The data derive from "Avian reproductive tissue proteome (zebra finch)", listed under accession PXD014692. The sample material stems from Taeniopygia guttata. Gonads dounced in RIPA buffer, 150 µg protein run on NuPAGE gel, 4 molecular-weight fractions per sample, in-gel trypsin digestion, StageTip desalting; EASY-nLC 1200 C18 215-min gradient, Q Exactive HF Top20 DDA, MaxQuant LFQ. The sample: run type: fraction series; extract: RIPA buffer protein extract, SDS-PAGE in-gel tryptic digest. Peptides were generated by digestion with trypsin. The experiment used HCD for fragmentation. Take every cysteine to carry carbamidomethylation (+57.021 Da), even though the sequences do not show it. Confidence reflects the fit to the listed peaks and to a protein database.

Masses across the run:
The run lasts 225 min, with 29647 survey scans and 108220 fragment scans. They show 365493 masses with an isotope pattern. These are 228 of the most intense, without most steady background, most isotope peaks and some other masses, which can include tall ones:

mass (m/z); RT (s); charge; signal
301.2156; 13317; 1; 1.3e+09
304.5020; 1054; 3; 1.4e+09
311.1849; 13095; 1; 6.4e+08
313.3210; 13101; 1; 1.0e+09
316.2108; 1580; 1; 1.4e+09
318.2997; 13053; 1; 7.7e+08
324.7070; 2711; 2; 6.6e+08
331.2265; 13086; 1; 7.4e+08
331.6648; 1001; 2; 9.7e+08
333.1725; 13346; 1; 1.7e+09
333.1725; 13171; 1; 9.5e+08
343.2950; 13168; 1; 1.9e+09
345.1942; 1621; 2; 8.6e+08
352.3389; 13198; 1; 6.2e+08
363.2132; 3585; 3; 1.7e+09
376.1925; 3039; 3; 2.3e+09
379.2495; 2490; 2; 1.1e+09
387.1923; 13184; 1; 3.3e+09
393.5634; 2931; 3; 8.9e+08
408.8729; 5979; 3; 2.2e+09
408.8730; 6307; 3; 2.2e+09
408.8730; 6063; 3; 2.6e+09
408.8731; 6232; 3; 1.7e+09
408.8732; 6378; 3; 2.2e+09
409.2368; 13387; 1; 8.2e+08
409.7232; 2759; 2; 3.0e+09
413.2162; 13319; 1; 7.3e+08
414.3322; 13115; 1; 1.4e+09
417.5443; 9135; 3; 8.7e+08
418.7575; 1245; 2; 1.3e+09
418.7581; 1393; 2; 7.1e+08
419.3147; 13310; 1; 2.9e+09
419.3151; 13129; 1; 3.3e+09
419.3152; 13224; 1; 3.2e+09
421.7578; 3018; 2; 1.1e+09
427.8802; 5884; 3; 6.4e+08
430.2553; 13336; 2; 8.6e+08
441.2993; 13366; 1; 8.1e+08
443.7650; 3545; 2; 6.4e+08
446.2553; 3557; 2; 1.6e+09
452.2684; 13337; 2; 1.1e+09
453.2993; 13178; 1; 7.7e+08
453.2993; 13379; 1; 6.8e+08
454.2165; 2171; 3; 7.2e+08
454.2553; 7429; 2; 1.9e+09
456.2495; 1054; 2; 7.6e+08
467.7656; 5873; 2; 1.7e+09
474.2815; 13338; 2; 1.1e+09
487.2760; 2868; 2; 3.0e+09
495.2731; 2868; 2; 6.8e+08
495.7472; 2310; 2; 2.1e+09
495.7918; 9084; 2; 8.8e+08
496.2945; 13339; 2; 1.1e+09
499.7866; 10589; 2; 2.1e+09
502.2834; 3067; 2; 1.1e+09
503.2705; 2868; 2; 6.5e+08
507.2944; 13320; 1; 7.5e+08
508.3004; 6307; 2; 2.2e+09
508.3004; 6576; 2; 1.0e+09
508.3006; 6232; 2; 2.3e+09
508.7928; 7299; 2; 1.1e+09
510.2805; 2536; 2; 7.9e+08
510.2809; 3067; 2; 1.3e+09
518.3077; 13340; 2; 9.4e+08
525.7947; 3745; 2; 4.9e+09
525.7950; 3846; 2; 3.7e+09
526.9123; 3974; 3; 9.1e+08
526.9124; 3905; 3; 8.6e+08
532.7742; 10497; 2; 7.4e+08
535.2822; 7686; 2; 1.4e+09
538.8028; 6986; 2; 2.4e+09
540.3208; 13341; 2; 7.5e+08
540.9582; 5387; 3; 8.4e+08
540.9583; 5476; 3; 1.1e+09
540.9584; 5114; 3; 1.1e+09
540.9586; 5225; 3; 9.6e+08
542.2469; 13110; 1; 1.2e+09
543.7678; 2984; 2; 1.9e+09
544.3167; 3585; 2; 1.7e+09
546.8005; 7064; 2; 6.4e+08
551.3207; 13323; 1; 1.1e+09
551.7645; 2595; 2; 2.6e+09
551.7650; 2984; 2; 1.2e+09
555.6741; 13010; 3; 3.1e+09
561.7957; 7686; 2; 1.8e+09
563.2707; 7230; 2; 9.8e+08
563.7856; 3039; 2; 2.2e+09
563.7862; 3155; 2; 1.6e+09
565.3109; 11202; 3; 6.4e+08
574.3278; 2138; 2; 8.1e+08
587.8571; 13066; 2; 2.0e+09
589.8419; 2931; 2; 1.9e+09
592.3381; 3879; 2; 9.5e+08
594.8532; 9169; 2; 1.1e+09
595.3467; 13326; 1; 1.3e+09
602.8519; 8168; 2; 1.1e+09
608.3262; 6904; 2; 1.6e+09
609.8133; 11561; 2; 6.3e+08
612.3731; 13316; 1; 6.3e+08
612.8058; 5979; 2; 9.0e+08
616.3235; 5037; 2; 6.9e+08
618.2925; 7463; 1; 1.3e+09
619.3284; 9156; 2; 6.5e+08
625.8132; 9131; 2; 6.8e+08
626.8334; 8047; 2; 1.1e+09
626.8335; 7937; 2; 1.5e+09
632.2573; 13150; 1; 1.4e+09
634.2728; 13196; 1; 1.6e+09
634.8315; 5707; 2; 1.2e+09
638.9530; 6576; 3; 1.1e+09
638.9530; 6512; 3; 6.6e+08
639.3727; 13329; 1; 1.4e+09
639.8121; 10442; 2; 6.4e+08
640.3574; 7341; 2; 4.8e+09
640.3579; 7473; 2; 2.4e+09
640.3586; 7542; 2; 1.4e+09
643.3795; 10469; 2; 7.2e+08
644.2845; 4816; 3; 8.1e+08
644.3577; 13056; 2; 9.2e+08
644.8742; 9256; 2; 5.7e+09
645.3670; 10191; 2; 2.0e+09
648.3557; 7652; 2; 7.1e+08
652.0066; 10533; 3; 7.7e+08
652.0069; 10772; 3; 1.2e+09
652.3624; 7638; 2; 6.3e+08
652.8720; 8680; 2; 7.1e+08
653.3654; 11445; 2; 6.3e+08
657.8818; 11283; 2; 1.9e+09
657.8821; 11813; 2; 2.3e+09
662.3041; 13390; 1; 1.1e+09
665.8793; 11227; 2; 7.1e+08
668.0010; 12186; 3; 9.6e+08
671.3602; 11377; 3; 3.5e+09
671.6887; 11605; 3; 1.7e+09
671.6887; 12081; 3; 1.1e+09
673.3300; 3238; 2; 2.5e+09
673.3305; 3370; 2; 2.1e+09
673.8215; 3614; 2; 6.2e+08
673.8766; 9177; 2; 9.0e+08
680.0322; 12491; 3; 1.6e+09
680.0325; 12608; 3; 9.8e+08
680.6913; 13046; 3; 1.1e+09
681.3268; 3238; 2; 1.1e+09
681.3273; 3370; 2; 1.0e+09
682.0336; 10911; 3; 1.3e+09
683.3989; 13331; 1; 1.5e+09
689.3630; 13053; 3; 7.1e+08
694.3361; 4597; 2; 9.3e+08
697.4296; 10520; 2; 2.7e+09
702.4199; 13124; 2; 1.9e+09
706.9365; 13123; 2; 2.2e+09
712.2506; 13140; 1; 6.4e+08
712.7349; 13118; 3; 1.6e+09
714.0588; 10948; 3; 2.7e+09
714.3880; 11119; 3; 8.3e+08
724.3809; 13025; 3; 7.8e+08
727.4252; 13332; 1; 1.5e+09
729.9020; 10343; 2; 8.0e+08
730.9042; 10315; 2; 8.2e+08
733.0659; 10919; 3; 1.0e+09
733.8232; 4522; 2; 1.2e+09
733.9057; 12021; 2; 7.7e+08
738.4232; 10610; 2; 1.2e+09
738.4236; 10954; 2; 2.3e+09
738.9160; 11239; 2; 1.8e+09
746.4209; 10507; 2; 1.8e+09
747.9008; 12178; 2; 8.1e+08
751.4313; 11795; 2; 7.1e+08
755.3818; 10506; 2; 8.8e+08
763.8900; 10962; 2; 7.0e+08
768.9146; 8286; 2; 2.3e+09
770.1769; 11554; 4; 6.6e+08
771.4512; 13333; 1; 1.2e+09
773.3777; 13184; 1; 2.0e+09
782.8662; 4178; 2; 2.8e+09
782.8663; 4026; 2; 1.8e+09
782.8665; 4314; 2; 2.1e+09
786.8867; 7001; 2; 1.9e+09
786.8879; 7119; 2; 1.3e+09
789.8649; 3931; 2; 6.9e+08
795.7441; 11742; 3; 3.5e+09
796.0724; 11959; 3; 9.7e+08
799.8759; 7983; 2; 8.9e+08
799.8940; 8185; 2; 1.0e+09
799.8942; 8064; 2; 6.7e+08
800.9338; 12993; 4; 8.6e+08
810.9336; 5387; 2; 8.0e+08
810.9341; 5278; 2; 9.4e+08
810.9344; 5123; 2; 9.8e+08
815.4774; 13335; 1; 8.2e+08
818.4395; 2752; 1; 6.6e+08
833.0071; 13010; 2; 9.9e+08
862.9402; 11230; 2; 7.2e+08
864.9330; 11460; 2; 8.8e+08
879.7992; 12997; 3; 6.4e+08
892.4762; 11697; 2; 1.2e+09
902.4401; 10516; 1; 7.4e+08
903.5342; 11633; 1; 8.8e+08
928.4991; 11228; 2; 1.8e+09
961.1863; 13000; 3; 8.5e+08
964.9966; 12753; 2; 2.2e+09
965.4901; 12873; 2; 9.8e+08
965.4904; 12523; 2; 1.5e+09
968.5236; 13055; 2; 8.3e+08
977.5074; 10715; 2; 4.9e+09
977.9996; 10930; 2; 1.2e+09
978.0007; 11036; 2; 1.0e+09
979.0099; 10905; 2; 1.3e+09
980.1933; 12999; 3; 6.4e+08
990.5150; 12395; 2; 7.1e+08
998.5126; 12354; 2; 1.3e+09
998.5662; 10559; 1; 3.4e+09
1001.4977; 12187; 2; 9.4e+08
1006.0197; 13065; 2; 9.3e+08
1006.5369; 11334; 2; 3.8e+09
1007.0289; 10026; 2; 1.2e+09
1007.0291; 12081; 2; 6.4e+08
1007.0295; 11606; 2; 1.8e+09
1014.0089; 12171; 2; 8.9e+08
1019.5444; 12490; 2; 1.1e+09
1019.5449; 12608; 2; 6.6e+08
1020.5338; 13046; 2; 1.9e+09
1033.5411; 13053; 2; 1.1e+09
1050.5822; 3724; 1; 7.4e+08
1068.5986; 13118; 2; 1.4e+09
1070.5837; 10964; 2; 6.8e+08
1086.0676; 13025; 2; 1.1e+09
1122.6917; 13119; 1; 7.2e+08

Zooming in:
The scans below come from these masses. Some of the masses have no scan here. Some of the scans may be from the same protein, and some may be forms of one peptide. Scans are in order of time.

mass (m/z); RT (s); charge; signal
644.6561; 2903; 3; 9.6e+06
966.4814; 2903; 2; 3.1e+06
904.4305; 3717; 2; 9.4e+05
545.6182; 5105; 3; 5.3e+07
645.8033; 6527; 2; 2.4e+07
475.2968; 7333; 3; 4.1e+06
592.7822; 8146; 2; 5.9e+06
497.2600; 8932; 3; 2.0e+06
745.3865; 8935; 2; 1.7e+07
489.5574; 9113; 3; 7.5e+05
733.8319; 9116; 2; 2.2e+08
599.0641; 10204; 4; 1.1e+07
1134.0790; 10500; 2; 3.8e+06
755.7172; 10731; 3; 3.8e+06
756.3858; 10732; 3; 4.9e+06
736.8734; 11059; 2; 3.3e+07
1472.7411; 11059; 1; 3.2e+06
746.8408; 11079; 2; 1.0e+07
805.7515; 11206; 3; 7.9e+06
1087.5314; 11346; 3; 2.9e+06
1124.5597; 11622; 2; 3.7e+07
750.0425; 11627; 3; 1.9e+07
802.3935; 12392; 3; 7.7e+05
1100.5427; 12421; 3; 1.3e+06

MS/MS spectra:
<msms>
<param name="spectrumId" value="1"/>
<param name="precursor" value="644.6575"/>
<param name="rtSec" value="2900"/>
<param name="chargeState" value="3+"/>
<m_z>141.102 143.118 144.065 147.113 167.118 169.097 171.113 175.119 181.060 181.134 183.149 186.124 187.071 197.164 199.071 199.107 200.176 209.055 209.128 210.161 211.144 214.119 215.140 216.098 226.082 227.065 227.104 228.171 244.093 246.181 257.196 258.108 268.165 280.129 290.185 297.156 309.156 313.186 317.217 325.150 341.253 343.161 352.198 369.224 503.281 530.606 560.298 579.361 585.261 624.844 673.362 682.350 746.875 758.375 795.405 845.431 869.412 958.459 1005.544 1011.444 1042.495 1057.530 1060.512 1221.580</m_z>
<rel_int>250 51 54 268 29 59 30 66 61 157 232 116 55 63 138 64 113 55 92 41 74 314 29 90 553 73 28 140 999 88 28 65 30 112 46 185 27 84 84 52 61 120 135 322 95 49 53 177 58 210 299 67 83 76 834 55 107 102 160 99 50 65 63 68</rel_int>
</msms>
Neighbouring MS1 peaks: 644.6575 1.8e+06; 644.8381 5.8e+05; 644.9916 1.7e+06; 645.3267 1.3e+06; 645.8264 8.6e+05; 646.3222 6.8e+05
Leading candidate: ENVPEDSRPASGNPLPPR
How sure: 99%
Other candidates: none
From: SH3 domain-binding glutamic acid-rich-like protein 1 (SH3BGRL, A0A674H4A9)
Identified fragments: 175.119: y1 | 369.224: y3 | 579.361: y5 | 290.185: y5++ | 1005.544: y10 | 503.281: y10++ | 624.844: y12++ | 746.875: y14++ | 795.405: y15++ | 530.606: y15+++ | 244.093: b2 | 343.161: b3 | 352.198: y3-NH3 | 226.082: b2-H2O | 227.065: b2-NH3 | 325.150: b3-H2O | 216.098: a2 | 141.102: internal PA-CO | 169.097: internal PA | 183.149: internal PL-CO | 186.124: internal NV-CO | 199.107: internal PE-CO | 211.144: internal PL | 214.119: internal NV | 227.104: internal PE | 585.261: internal PEDSR

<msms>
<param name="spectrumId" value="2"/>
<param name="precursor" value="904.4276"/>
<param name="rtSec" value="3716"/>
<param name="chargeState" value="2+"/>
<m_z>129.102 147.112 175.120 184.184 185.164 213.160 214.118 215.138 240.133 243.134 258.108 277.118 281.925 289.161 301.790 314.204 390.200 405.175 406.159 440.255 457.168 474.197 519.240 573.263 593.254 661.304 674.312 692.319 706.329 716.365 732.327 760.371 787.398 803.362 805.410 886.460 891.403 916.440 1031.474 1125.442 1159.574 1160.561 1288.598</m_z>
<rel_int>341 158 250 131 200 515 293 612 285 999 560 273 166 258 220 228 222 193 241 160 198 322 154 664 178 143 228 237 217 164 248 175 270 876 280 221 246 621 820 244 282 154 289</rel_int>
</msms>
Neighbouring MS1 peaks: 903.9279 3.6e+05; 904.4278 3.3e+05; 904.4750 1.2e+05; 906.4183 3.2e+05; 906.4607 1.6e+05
Leading candidate: IEFEEKDIAANEENR with an M+1 precursor
How sure: 99%
Other candidates: none
From: SH3 domain-binding glutamic acid-rich-like protein 1 (SH3BGRL, A0A674H4A9)
Identified fragments: 175.120: y1 | 289.161: y2 | 732.327: y6 | 803.362: y7 | 916.440: y8 | 1031.474: y9 | 1159.574: y10 | 1288.598: y11 | 243.134: b2 | 390.200: b3 | 519.240: b4 | 891.403: b7 | 215.138: a2 | 277.118: internal EF | 406.159: internal EFE

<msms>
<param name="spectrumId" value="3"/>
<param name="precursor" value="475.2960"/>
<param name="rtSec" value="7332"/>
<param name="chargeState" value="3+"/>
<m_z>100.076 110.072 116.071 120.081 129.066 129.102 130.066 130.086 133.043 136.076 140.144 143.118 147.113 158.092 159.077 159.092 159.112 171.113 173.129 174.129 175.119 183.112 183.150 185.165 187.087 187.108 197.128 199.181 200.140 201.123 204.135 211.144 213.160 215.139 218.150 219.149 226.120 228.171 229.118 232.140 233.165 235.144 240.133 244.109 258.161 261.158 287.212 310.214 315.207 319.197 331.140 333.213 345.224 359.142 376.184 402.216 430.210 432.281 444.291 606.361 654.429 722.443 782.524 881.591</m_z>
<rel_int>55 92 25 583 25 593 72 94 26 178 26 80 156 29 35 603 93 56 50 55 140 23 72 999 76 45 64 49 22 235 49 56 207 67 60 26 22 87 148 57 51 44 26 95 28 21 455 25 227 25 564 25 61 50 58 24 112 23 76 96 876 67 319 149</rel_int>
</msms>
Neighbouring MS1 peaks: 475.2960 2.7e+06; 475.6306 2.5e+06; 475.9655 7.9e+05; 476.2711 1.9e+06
Leading candidate: LVSGWVKPIVIGR
How sure: 99%
Other candidates: none
From: Isocitrate dehydrogenase [NADP] (IDH1, A0A674HPC2)
Identified fragments: 175.119: y1 | 232.140: y2 | 345.224: y3 | 444.291: y4 | 654.429: y6 | 782.524: y7 | 881.591: y8 | 606.361: y11++ | 213.160: b2 | 158.092: y1-NH3 | 185.165: a2 | 143.118: internal IG-CO | 159.112: internal VS-CO | 171.113: internal IG | 183.150: internal PI-CO | 187.108: internal VS | 211.144: internal PI | 228.171: internal VK | 244.109: internal GW | 310.214: internal PIV | 331.140: internal SGW | 430.210: internal VSGW | 159.092: Imm-W

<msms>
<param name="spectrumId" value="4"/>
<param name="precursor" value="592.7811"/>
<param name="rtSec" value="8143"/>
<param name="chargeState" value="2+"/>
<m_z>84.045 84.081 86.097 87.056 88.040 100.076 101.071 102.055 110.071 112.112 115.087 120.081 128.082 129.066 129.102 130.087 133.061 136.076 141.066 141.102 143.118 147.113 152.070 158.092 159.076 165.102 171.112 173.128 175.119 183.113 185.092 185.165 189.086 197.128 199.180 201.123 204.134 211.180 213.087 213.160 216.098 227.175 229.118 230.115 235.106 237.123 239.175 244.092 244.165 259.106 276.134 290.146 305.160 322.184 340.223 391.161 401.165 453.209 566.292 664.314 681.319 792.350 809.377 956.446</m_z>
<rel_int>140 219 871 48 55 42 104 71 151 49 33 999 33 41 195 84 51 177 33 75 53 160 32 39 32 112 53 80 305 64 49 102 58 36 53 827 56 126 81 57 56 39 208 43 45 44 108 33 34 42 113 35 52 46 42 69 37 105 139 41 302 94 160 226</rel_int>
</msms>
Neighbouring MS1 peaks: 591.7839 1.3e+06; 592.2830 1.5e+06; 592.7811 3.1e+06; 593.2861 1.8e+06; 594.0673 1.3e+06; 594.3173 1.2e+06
Leading candidate: DIFQDIYDR
How sure: 99%
Other candidates: none
From: Isocitrate dehydrogenase [NADP] (IDH1, A0A674HPC2)
Identified fragments: 175.119: y1 | 290.146: y2 | 453.209: y3 | 566.292: y4 | 681.319: y5 | 809.377: y6 | 956.446: y7 | 229.118: b2 | 158.092: y1-NH3 | 792.350: y6-NH3 | 88.040: a1 | 201.123: a2 | 216.098: internal QD-CO | 244.092: internal QD | 276.134: internal FQ | 391.161: internal FQD | 84.045: Imm-Q-NH3 | 86.097: Imm-L/I | 101.071: Imm-Q | 120.081: Imm-F | 136.076: Imm-Y

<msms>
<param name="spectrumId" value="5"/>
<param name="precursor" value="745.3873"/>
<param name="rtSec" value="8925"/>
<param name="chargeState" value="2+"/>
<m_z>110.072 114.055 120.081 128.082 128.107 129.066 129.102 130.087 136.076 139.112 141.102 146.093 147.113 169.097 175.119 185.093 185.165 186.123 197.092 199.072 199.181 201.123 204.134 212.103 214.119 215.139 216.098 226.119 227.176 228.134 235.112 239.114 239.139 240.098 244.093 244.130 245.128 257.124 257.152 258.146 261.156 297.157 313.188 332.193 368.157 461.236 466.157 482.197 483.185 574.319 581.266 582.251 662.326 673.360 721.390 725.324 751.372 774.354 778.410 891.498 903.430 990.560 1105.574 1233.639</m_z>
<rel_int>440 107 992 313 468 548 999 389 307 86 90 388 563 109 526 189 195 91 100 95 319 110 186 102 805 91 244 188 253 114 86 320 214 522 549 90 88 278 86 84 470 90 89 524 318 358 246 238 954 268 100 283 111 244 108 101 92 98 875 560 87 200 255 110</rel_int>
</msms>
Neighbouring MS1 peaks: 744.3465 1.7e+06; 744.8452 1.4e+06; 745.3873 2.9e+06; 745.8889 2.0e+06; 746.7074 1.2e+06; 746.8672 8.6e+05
Leading candidate: QQQDVLGFLEANK
How sure: 99%
Other candidates: none
From: SH3 domain-binding glutamic acid-rich-like protein 1 (SH3BGRL, A0A674H4A9)
Identified fragments: 147.113: y1 | 261.156: y2 | 332.193: y3 | 461.236: y4 | 574.319: y5 | 721.390: y6 | 778.410: y7 | 891.498: y8 | 990.560: y9 | 1233.639: y11 | 257.124: b2 | 129.102: y1-H2O | 130.087: y1-NH3 | 244.130: y2-NH3 | 239.114: b2-H2O | 240.098: b2-NH3 | 368.157: b3-NH3 | 482.197: b4-H2O | 483.185: b4-NH3 | 581.266: b5-H2O | 582.251: b5-NH3 | 751.372: b7-H2O | 216.098: internal QD-CO | 244.093: internal QD | 120.081: Imm-F

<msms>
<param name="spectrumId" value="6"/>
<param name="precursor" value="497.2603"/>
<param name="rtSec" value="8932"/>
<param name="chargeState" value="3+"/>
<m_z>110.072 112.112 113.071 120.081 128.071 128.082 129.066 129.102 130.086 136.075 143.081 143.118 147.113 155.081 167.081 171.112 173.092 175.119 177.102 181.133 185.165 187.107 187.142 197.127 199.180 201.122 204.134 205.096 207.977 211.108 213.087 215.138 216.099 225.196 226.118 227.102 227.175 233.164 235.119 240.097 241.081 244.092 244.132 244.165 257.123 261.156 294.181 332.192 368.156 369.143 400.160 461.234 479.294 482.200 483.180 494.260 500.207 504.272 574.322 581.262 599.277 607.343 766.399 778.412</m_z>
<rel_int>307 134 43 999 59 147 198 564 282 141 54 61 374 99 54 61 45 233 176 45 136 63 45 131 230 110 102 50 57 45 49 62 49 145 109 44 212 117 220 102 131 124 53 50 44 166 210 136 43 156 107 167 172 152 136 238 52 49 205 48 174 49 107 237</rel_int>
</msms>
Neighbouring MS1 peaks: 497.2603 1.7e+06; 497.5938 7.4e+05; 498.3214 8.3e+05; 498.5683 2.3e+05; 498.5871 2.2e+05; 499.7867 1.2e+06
The same neutral mass as scan 5, in a different charge state and at about the same time. Shared peaks include scan 5's b2, y1, y2, y3, y4, y5 and y7.
Leading candidate: QQQDVLGFLEANK
How sure: 99%
Other candidates: none
From: SH3 domain-binding glutamic acid-rich-like protein 1 (SH3BGRL, A0A674H4A9)
Identified fragments: 147.113: y1 | 261.156: y2 | 332.192: y3 | 461.234: y4 | 574.322: y5 | 778.412: y7 | 257.123: b2 | 500.207: b4 | 599.277: b5 | 129.102: y1-H2O | 130.086: y1-NH3 | 244.132: y2-NH3 | 240.097: b2-NH3 | 368.156: b3-NH3 | 482.200: b4-H2O | 483.180: b4-NH3 | 581.262: b5-H2O | 120.081: Imm-F

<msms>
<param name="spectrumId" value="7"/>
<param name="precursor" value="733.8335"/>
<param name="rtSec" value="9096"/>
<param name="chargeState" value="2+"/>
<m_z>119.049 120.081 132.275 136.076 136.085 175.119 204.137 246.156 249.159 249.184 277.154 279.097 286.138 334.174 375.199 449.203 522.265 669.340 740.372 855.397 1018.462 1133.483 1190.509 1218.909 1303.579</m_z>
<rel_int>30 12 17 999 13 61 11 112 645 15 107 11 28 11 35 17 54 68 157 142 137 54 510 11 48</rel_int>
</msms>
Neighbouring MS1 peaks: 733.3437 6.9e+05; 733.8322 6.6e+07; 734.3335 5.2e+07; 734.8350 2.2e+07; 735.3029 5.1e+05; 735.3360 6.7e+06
Leading candidate: YLGDYDAFFEAR
How sure: 99%
Other candidates: none
From: SH3 domain-binding glutamic acid-rich-like protein 1 (SH3BGRL, A0A674H4A9)
Identified fragments: 175.119: y1 | 246.156: y2 | 375.199: y3 | 522.265: y4 | 669.340: y5 | 740.372: y6 | 855.397: y7 | 1018.462: y8 | 1133.483: y9 | 1190.509: y10 | 1303.579: y11 | 277.154: b2 | 334.174: b3 | 449.203: b4 | 249.159: a2 | 279.097: internal DY | 286.138: internal LGD | 120.081: Imm-F | 136.076: Imm-Y

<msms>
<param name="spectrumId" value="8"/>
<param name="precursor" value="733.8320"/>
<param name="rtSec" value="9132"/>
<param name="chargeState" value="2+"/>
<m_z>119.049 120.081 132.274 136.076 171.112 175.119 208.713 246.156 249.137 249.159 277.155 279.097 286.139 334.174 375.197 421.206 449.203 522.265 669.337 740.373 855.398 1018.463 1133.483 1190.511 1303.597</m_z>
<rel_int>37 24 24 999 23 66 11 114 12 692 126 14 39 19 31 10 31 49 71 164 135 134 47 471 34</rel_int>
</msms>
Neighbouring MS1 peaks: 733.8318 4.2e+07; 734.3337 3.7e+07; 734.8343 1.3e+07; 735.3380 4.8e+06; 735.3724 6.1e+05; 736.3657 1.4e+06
Same precursor as scan 7. Recurring here: that scan's y4, y5, y6, y7, y8, y9, y10 and y11.
Leading candidate: YLGDYDAFFEAR
How sure: 99%
Other candidates: none
From: SH3 domain-binding glutamic acid-rich-like protein 1 (SH3BGRL, A0A674H4A9)
Identified fragments: 175.119: y1 | 246.156: y2 | 375.197: y3 | 522.265: y4 | 669.337: y5 | 740.373: y6 | 855.398: y7 | 1018.463: y8 | 1133.483: y9 | 1190.511: y10 | 1303.597: y11 | 277.155: b2 | 334.174: b3 | 449.203: b4 | 249.159: a2 | 421.206: a4 | 171.112: internal LG | 279.097: internal DY | 286.139: internal LGD | 120.081: Imm-F | 136.076: Imm-Y

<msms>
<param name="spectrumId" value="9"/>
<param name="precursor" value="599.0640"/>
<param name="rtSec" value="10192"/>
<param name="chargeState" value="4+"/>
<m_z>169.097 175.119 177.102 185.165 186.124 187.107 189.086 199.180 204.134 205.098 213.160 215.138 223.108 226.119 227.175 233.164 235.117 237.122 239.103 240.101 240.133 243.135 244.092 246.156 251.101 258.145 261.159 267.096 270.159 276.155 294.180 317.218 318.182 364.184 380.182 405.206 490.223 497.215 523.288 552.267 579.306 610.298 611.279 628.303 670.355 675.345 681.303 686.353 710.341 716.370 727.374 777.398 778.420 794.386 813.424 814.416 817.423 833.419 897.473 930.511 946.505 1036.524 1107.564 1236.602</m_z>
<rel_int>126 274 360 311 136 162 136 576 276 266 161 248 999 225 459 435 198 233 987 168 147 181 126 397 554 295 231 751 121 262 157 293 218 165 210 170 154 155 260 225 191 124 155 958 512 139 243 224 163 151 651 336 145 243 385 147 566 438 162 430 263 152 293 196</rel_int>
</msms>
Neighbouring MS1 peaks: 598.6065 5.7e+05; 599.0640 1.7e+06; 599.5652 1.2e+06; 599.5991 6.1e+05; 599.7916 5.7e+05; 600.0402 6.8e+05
Leading candidate: KQQQDVLGFLEANKIEFEEK
How sure: 99%
Other candidates: none
From: SH3 domain-binding glutamic acid-rich-like protein 1 (SH3BGRL, A0A674H4A9)
Identified fragments: 276.155: y2 | 405.206: y3 | 552.267: y4 | 681.303: y5 | 794.386: y6 | 1036.524: y8 | 1107.564: y9 | 1236.602: y10 | 675.345: y11++ | 777.398: y13++ | 670.355: y17+++ | 628.303: b5 | 727.374: b6 | 364.184: b6++ | 897.473: b8 | 258.145: y2-H2O | 240.133: b2-NH3 | 610.298: b5-H2O | 611.279: b5-NH3 | 710.341: b6-NH3 | 318.182: internal LGF

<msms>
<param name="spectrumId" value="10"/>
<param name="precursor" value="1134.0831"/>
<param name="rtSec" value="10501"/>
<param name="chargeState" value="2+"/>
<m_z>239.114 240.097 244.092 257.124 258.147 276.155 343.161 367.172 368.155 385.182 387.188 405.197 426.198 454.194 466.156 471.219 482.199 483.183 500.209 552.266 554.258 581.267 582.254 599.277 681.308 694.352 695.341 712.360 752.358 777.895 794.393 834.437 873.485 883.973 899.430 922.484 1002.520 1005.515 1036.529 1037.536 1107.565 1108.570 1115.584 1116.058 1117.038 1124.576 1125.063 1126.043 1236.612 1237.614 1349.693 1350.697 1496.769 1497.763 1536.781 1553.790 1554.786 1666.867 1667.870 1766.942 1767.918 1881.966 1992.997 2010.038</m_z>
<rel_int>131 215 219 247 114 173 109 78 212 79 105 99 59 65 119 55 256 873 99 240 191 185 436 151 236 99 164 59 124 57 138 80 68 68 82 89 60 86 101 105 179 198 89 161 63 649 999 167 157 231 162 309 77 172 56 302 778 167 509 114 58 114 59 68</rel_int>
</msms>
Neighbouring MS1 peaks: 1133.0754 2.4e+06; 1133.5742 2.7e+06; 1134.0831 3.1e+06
Leading candidate: QQQDVLGFLEANKIEFEEK with an M+2 precursor
How sure: 99%
Other candidates: none
From: SH3 domain-binding glutamic acid-rich-like protein 1 (SH3BGRL, A0A674H4A9)
Identified fragments: 276.155: y2 | 405.197: y3 | 552.266: y4 | 681.308: y5 | 794.393: y6 | 922.484: y7 | 1036.529: y8 | 1107.565: y9 | 1236.612: y10 | 1349.693: y11 | 1496.769: y12 | 1553.790: y13 | 1666.867: y14 | 257.124: b2 | 385.182: b3 | 500.209: b4 | 599.277: b5 | 712.360: b6 | 258.147: y2-H2O | 387.188: y3-H2O | 239.114: b2-H2O | 240.097: b2-NH3 | 367.172: b3-H2O | 368.155: b3-NH3 | 482.199: b4-H2O | 483.183: b4-NH3 | 581.267: b5-H2O | 582.254: b5-NH3 | 694.352: b6-H2O | 695.341: b6-NH3 | 752.358: b7-NH3 | 899.430: b8-NH3 | 244.092: internal QD | 343.161: internal QDV | 471.219: internal QQDV | 1037.536: y8 M+1 | 1108.570: y9 M+1 | 1237.614: y10 M+1 | 1350.697: y11 M+1 | 1497.763: y12 M+1 | 1554.786: y13 M+1 | 1667.870: y14 M+1

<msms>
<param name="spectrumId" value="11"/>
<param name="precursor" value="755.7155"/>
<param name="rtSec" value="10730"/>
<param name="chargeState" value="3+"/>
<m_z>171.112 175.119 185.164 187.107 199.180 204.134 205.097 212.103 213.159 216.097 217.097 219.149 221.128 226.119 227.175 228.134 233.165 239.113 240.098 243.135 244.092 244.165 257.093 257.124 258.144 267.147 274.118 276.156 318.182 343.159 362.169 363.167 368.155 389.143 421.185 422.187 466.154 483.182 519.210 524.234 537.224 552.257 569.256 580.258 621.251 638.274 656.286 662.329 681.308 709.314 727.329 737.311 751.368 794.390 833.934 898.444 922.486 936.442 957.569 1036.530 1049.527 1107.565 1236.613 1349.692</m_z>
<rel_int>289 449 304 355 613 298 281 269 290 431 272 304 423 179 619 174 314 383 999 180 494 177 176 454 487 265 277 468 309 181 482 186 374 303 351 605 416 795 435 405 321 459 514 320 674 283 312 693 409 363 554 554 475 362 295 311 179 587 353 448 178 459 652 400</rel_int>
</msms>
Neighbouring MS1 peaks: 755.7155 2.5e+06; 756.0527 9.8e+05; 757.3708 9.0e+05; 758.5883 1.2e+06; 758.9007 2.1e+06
Against scan 9, the neutral mass is about 128.10 Da lighter. Shared peaks include that scan's y2, y5, y6, y8, y9 and y10.
Leading candidate: QQQDVLGFLEANKIEFEEK
How sure: 99%
Other candidates: none
From: SH3 domain-binding glutamic acid-rich-like protein 1 (SH3BGRL, A0A674H4A9)
Identified fragments: 276.156: y2 | 681.308: y5 | 794.390: y6 | 922.486: y7 | 1036.530: y8 | 1107.565: y9 | 1236.613: y10 | 1349.692: y11 | 833.934: y14++ | 257.124: b2 | 258.144: y2-H2O | 239.113: b2-H2O | 240.098: b2-NH3 | 368.155: b3-NH3 | 483.182: b4-NH3 | 751.368: b7-H2O | 898.444: b8-H2O | 318.182: internal LGF | 343.159: internal QDV

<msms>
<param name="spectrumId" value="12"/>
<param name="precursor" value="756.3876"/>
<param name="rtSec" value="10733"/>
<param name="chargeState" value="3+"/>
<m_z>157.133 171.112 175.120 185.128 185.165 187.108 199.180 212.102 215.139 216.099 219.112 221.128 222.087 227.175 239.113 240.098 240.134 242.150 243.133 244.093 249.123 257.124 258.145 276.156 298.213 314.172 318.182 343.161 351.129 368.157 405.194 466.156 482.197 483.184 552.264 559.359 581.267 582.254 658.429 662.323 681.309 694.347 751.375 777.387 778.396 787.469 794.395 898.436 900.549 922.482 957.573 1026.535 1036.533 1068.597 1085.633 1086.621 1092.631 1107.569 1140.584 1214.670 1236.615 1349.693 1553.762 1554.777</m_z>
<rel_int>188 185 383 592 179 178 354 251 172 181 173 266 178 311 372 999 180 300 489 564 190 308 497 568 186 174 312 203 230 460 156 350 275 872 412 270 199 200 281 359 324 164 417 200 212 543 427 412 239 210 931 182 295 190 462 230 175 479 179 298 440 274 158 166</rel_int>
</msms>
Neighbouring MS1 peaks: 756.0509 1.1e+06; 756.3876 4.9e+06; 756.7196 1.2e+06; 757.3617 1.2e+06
Leading candidate: QQQDVLGFLEANKIEFEEK with an M+2 precursor
How sure: 99%
Other candidates: none
From: SH3 domain-binding glutamic acid-rich-like protein 1 (SH3BGRL, A0A674H4A9)
Identified fragments: 276.156: y2 | 405.194: y3 | 552.264: y4 | 681.309: y5 | 794.395: y6 | 922.482: y7 | 1036.533: y8 | 1107.569: y9 | 1236.615: y10 | 1349.693: y11 | 1553.762: y13 | 777.387: y13++ | 257.124: b2 | 258.145: y2-H2O | 239.113: b2-H2O | 240.098: b2-NH3 | 368.157: b3-NH3 | 482.197: b4-H2O | 483.184: b4-NH3 | 581.267: b5-H2O | 582.254: b5-NH3 | 694.347: b6-H2O | 751.375: b7-H2O | 898.436: b8-H2O | 1140.584: b10-H2O | 171.112: internal LG | 215.139: internal LE-CO | 216.099: internal QD-CO | 243.133: internal LE | 244.093: internal QD | 314.172: internal LEA | 318.182: internal LGF | 343.161: internal QDV | 1554.777: y13 M+1

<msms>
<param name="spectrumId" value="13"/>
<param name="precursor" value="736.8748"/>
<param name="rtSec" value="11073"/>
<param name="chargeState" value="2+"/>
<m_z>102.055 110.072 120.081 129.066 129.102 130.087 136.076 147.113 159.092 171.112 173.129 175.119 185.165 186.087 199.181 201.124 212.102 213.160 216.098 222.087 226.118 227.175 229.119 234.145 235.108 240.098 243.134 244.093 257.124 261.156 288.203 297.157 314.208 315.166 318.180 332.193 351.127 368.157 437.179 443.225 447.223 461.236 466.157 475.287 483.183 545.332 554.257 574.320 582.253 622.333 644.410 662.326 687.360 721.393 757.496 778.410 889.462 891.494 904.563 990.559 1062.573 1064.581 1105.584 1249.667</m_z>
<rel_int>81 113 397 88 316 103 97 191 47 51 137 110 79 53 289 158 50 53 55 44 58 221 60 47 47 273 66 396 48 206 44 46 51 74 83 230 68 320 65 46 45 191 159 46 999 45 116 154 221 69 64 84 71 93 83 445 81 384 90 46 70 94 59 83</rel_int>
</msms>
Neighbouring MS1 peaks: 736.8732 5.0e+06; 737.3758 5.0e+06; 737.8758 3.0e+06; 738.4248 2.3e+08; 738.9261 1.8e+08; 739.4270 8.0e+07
Against scan 6, the neutral mass is about 17.02 Da lighter. Recurring here: that scan's y1, y2, y3, y4, y5 and y7. Moved by the same mass: scan 6's b2 to 240.098, b4 to 483.183, b5 to 582.253.
Leading candidate: (pyro)-QQQDVLGFLEANK
How sure: 99%
Other candidates: none
From: SH3 domain-binding glutamic acid-rich-like protein 1 (SH3BGRL, A0A674H4A9)
Identified fragments: 147.113: y1 | 261.156: y2 | 332.193: y3 | 461.236: y4 | 574.320: y5 | 721.393: y6 | 778.410: y7 | 891.494: y8 | 990.559: y9 | 1105.584: y10 | 240.098: b2 | 368.157: b3 | 483.183: b4 | 582.253: b5 | 129.102: y1-H2O | 130.087: y1-NH3 | 315.166: y3-NH3 | 443.225: y4-H2O | 222.087: b2-H2O | 351.127: b3-NH3 | 466.157: b4-NH3 | 212.102: a2 | 554.257: a5 | 171.112: internal LG | 185.165: internal VL-CO | 186.087: internal AN | 213.160: internal VL | 216.098: internal QD-CO | 243.134: internal LE | 244.093: internal QD | 257.124: internal QQ | 318.180: internal LGF | 447.223: internal GFLE | 102.055: Imm-E | 120.081: Imm-F

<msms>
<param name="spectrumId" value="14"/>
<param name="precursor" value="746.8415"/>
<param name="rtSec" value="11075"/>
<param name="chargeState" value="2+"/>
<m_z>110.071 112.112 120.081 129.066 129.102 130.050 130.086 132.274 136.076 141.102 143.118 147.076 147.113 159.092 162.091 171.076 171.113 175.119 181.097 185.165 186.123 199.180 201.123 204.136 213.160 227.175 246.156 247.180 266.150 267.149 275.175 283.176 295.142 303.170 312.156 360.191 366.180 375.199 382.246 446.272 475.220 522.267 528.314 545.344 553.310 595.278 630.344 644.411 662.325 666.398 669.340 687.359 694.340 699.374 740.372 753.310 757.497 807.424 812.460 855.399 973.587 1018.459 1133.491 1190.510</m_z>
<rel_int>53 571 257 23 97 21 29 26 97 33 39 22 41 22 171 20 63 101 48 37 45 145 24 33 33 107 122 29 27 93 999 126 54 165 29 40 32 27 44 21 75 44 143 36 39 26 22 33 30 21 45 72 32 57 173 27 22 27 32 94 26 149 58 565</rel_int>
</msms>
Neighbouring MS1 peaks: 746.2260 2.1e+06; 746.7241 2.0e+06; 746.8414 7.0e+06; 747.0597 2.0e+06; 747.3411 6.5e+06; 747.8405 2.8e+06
Compared with scan 7, the neutral mass is about 26.02 Da heavier. The peaks in common include that scan's y3, y4, y5, y6, y7, y8, y9 and y10. Shifted by that mass: scan 7's b2 to 303.170, b3 to 360.191, b4 to 475.220.
Leading candidate: (+26)-YLGDYDAFFEAR
How sure: 85%
Other candidates: anything else (confidence 15%)
From: SH3 domain-binding glutamic acid-rich-like protein 1 (SH3BGRL, A0A674H4A9)
Identified fragments: 175.119: y1 | 246.156: y2 | 375.199: y3 | 522.267: y4 | 669.340: y5 | 740.372: y6 | 855.399: y7 | 1018.459: y8 | 1133.491: y9 | 1190.510: y10 | 303.170: b2 | 360.191: b3 | 475.220: b4 | 753.310: b6 | 162.091: a1 | 275.175: a2 | 143.118: internal LG-CO | 171.113: internal LG | 267.149: internal FF-CO | 295.142: internal FF | 366.180: internal AFF | 120.081: Imm-F | 136.076: Imm-Y

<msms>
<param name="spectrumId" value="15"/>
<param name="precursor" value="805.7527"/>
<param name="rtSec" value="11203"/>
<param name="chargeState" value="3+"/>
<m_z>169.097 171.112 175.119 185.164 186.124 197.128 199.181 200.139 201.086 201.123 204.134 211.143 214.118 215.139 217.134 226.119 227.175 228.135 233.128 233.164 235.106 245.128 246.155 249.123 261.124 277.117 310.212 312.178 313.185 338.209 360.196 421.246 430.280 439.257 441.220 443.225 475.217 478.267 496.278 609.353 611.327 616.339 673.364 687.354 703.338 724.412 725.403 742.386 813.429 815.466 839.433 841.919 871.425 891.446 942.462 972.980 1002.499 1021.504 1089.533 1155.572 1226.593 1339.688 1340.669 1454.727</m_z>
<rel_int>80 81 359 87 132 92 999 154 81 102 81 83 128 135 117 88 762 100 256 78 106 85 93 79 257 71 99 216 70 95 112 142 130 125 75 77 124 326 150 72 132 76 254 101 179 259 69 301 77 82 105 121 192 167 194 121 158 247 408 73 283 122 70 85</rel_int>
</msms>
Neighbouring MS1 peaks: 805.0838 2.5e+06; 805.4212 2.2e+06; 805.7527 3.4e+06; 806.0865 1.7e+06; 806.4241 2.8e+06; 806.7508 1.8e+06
Leading candidate: LIFPYVDLDLHSYDLGIEHR
How sure: 99%
Other candidates: none
From: Isocitrate dehydrogenase [NADP] (IDH1, A0A674HPC2)
Identified fragments: 175.119: y1 | 312.178: y2 | 441.220: y3 | 611.327: y5 | 724.412: y6 | 839.433: y7 | 1002.499: y8 | 1089.533: y9 | 1226.593: y10 | 1339.688: y11 | 841.919: y14++ | 891.446: y15++ | 972.980: y16++ | 1021.504: y17++ | 227.175: b2 | 199.181: a2 | 171.112: internal LG | 217.134: internal FP-CO | 233.128: internal PY-CO | 245.128: internal FP | 261.124: internal PY | 475.217: internal PYVD

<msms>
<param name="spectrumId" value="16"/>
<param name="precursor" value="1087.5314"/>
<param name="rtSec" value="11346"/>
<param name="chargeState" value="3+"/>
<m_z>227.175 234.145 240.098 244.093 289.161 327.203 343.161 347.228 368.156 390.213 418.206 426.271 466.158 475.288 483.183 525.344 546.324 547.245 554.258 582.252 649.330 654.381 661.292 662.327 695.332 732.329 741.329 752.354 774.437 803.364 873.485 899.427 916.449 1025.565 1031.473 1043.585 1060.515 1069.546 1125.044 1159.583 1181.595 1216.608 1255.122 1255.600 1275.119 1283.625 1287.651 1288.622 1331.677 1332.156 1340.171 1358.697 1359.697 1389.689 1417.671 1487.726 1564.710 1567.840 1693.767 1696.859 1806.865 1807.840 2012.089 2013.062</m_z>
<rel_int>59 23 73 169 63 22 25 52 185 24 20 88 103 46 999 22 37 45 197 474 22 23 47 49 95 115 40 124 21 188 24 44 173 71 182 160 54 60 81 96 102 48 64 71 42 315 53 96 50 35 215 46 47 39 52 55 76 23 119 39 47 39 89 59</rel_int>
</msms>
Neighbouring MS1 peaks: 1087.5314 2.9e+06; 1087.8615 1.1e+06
Against scan 13, this peptide measures about 1787.84 Da heavier. Recurring here: that scan's b2, b3, b4 and b5.
Leading candidate: (pyro)-QQQDVLGFLEANKIEFEEKDIAANEENR
How sure: 99%
Other candidates: none
From: SH3 domain-binding glutamic acid-rich-like protein 1 (SH3BGRL, A0A674H4A9)
Identified fragments: 289.161: y2 | 418.206: y3 | 547.245: y4 | 661.292: y5 | 732.329: y6 | 803.364: y7 | 916.449: y8 | 1031.473: y9 | 1159.583: y10 | 1288.622: y11 | 1417.671: y12 | 1564.710: y13 | 1693.767: y14 | 1806.865: y15 | 1060.515: y18++ | 1125.044: y19++ | 1181.595: y20++ | 1255.122: y21++ | 1283.625: y22++ | 1340.171: y23++ | 1389.689: y24++ | 240.098: b2 | 368.156: b3 | 483.183: b4 | 582.252: b5 | 695.332: b6 | 752.354: b7 | 899.427: b8 | 1567.840: b14 | 1696.859: b15 | 1275.119: y22-NH3++ | 1331.677: y23-NH3++ | 466.158: b4-NH3 | 554.258: a5 | 244.093: internal QD | 343.161: internal QDV

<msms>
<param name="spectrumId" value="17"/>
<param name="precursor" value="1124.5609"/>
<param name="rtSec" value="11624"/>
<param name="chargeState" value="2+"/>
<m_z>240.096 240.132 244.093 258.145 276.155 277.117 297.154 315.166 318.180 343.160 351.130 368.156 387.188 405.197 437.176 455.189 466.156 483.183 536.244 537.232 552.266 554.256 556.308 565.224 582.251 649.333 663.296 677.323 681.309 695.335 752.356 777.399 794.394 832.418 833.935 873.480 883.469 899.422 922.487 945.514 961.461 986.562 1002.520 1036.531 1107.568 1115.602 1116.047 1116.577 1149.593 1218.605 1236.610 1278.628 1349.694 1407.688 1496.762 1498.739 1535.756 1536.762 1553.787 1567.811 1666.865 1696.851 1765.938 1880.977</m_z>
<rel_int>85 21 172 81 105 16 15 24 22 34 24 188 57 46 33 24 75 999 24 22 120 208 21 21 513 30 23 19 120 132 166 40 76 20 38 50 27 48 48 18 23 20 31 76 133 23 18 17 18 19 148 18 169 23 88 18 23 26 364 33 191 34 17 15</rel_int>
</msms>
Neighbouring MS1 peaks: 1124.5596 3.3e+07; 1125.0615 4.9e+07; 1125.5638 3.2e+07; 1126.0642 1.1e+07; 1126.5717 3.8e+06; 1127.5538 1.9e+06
Compared with scan 11, the neutral mass is about 17.02 Da lighter. Recurring here: that scan's y5, y6, y7, y8, y9, y10, y11 and y14++.
Leading candidate: (pyro)-QQQDVLGFLEANKIEFEEK
How sure: 99%
Other candidates: none
From: SH3 domain-binding glutamic acid-rich-like protein 1 (SH3BGRL, A0A674H4A9)
Identified fragments: 276.155: y2 | 405.197: y3 | 552.266: y4 | 681.309: y5 | 794.394: y6 | 922.487: y7 | 1036.531: y8 | 1107.568: y9 | 1236.610: y10 | 1349.694: y11 | 1496.762: y12 | 1553.787: y13 | 777.399: y13++ | 1666.865: y14 | 833.935: y14++ | 1765.938: y15 | 883.469: y15++ | 1880.977: y16 | 240.096: b2 | 368.156: b3 | 483.183: b4 | 582.251: b5 | 695.335: b6 | 752.356: b7 | 899.422: b8 | 1567.811: b14 | 1696.851: b15 | 258.145: y2-H2O | 387.188: y3-H2O | 663.296: y5-H2O | 1218.605: y10-H2O | 1536.762: y13-NH3 | 351.130: b3-NH3 | 466.156: b4-NH3 | 565.224: b5-NH3 | 677.323: b6-H2O | 455.189: a4 | 554.256: a5 | 1116.047: parent-NH3++ | 244.093: internal QD | 277.117: internal EF | 318.180: internal LGF | 343.160: internal QDV

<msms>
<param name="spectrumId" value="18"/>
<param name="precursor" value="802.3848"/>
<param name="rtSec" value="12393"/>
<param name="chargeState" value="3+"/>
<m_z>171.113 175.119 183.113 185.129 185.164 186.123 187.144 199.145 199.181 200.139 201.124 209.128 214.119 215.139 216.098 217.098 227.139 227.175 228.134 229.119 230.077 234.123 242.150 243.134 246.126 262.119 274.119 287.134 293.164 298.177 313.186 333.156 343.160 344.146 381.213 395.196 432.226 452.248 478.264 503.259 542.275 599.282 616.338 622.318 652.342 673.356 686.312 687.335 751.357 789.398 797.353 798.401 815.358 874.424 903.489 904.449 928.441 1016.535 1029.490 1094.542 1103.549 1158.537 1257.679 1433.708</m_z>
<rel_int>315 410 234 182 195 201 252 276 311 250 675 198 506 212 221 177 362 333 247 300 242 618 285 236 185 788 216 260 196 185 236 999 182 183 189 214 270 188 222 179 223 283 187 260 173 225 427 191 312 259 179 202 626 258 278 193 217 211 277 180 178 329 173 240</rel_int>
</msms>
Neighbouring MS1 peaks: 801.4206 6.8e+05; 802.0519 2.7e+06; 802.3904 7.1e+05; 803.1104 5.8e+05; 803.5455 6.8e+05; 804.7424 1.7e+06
Leading candidate: NFAVALEEVCIETIESGFM(ox)TK with an M+1 precursor
How sure: 99%
Other candidates: none
From: Isocitrate dehydrogenase [NADP] (IDH1, A0A674HPC2)
Identified fragments: 395.196: y3 | 542.275: y4 | 599.282: y5 | 686.312: y6 | 815.358: y7 | 928.441: y8 | 1029.490: y9 | 1158.537: y10 | 262.119: b2 | 333.156: b3 | 432.226: b4 | 503.259: b5 | 616.338: b6 | 874.424: b8 | 478.264: y4-CH4SO | 622.318: y6-CH4SO | 751.357: y7-CH4SO | 797.353: y7-H2O | 234.123: a2 | 242.150: internal AVA

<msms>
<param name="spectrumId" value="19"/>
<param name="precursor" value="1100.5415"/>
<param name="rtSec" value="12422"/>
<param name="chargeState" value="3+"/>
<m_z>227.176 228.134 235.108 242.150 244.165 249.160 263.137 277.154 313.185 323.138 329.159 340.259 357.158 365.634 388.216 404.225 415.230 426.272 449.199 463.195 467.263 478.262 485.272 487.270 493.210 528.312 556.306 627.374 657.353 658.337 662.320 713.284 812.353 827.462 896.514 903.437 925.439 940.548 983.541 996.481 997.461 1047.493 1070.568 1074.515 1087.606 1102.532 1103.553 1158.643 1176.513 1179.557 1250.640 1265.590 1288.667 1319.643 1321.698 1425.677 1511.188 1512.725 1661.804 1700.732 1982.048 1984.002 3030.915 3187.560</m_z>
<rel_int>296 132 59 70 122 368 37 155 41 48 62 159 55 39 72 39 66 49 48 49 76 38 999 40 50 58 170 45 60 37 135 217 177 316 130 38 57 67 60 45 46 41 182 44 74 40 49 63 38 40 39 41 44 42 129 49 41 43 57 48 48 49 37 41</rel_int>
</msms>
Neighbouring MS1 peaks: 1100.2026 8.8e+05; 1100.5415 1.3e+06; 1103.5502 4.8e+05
Leading candidate: YLGDYDAFFEARENN(deam)AVYAFLGLTAPPGSK with an M+2 precursor
How sure: 45%
Other candidates: YLGDYDAFFEAREN(deam)NAVYAFLGLTAPPGSK with an M+2 precursor (confidence 40%); anything else (confidence 15%)
From: SH3 domain-binding glutamic acid-rich-like protein 1 (SH3BGRL, A0A674H4A9)
Identified fragments, assuming the first: 388.216: y4 | 485.272: y5 | 556.306: y6 | 657.353: y7 | 827.462: y9 | 940.548: y10 | 1087.606: y11 | 1158.643: y12 | 1321.698: y13 | 1103.553: y21++ | 1250.640: y23++ | 1511.188: y28++ | 277.154: b2 | 449.199: b4 | 467.263: y5-H2O | 1070.568: y11-NH3 | 249.160: a2 | 235.108: internal YA | 263.137: internal VY

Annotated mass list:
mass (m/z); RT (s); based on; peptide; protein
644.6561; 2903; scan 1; ENVPEDSRPASGNPLPPR; SH3BGRL
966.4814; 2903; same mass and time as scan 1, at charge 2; ENVPEDSRPASGNPLPPR; SH3BGRL
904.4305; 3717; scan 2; IEFEEKDIAANEENR with an M+1 precursor; SH3BGRL
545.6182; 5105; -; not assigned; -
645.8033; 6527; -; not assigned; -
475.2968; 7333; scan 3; LVSGWVKPIVIGR; IDH1
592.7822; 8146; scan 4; DIFQDIYDR; IDH1
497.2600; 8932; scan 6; QQQDVLGFLEANK; SH3BGRL
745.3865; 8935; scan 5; QQQDVLGFLEANK; SH3BGRL
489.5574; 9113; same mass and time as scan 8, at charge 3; YLGDYDAFFEAR; SH3BGRL
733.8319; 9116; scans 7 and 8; YLGDYDAFFEAR; SH3BGRL
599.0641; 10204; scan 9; KQQQDVLGFLEANKIEFEEK; SH3BGRL
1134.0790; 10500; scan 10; QQQDVLGFLEANKIEFEEK with an M+2 precursor; SH3BGRL
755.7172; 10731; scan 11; QQQDVLGFLEANKIEFEEK; SH3BGRL
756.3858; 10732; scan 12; QQQDVLGFLEANKIEFEEK with an M+2 precursor; SH3BGRL
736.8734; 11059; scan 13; (pyro)-QQQDVLGFLEANK; SH3BGRL
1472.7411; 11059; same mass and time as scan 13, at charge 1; (pyro)-QQQDVLGFLEANK; SH3BGRL
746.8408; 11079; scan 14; (+26)-YLGDYDAFFEAR; SH3BGRL
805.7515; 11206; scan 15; LIFPYVDLDLHSYDLGIEHR; IDH1
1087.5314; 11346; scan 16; (pyro)-QQQDVLGFLEANKIEFEEKDIAANEENR; SH3BGRL
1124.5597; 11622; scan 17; (pyro)-QQQDVLGFLEANKIEFEEK; SH3BGRL
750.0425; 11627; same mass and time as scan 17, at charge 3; (pyro)-QQQDVLGFLEANKIEFEEK; SH3BGRL
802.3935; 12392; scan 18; NFAVALEEVCIETIESGFM(ox)TK with an M+1 precursor; IDH1
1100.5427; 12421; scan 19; YLGDYDAFFEARENN(deam)AVYAFLGLTAPPGSK with an M+2 precursor (uncertain); SH3BGRL

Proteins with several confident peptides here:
- Scans 1, 2, 5, 6, 7, 8, 9, 10, 11, 12, 13, 14, 16, 17 and 19: 8 peptides of SH3 domain-binding glutamic acid-rich-like protein 1 (SH3BGRL, A0A674H4A9). These scans cover residues 153-181, 186-203 and 210-239 of its 249 residues.
- Scans 3, 4, 15 and 18: 4 peptides of Isocitrate dehydrogenase [NADP] (IDH1, A0A674HPC2). These scans cover residues 30-49, 120-132, 225-233 and 354-374 of its 415 residues.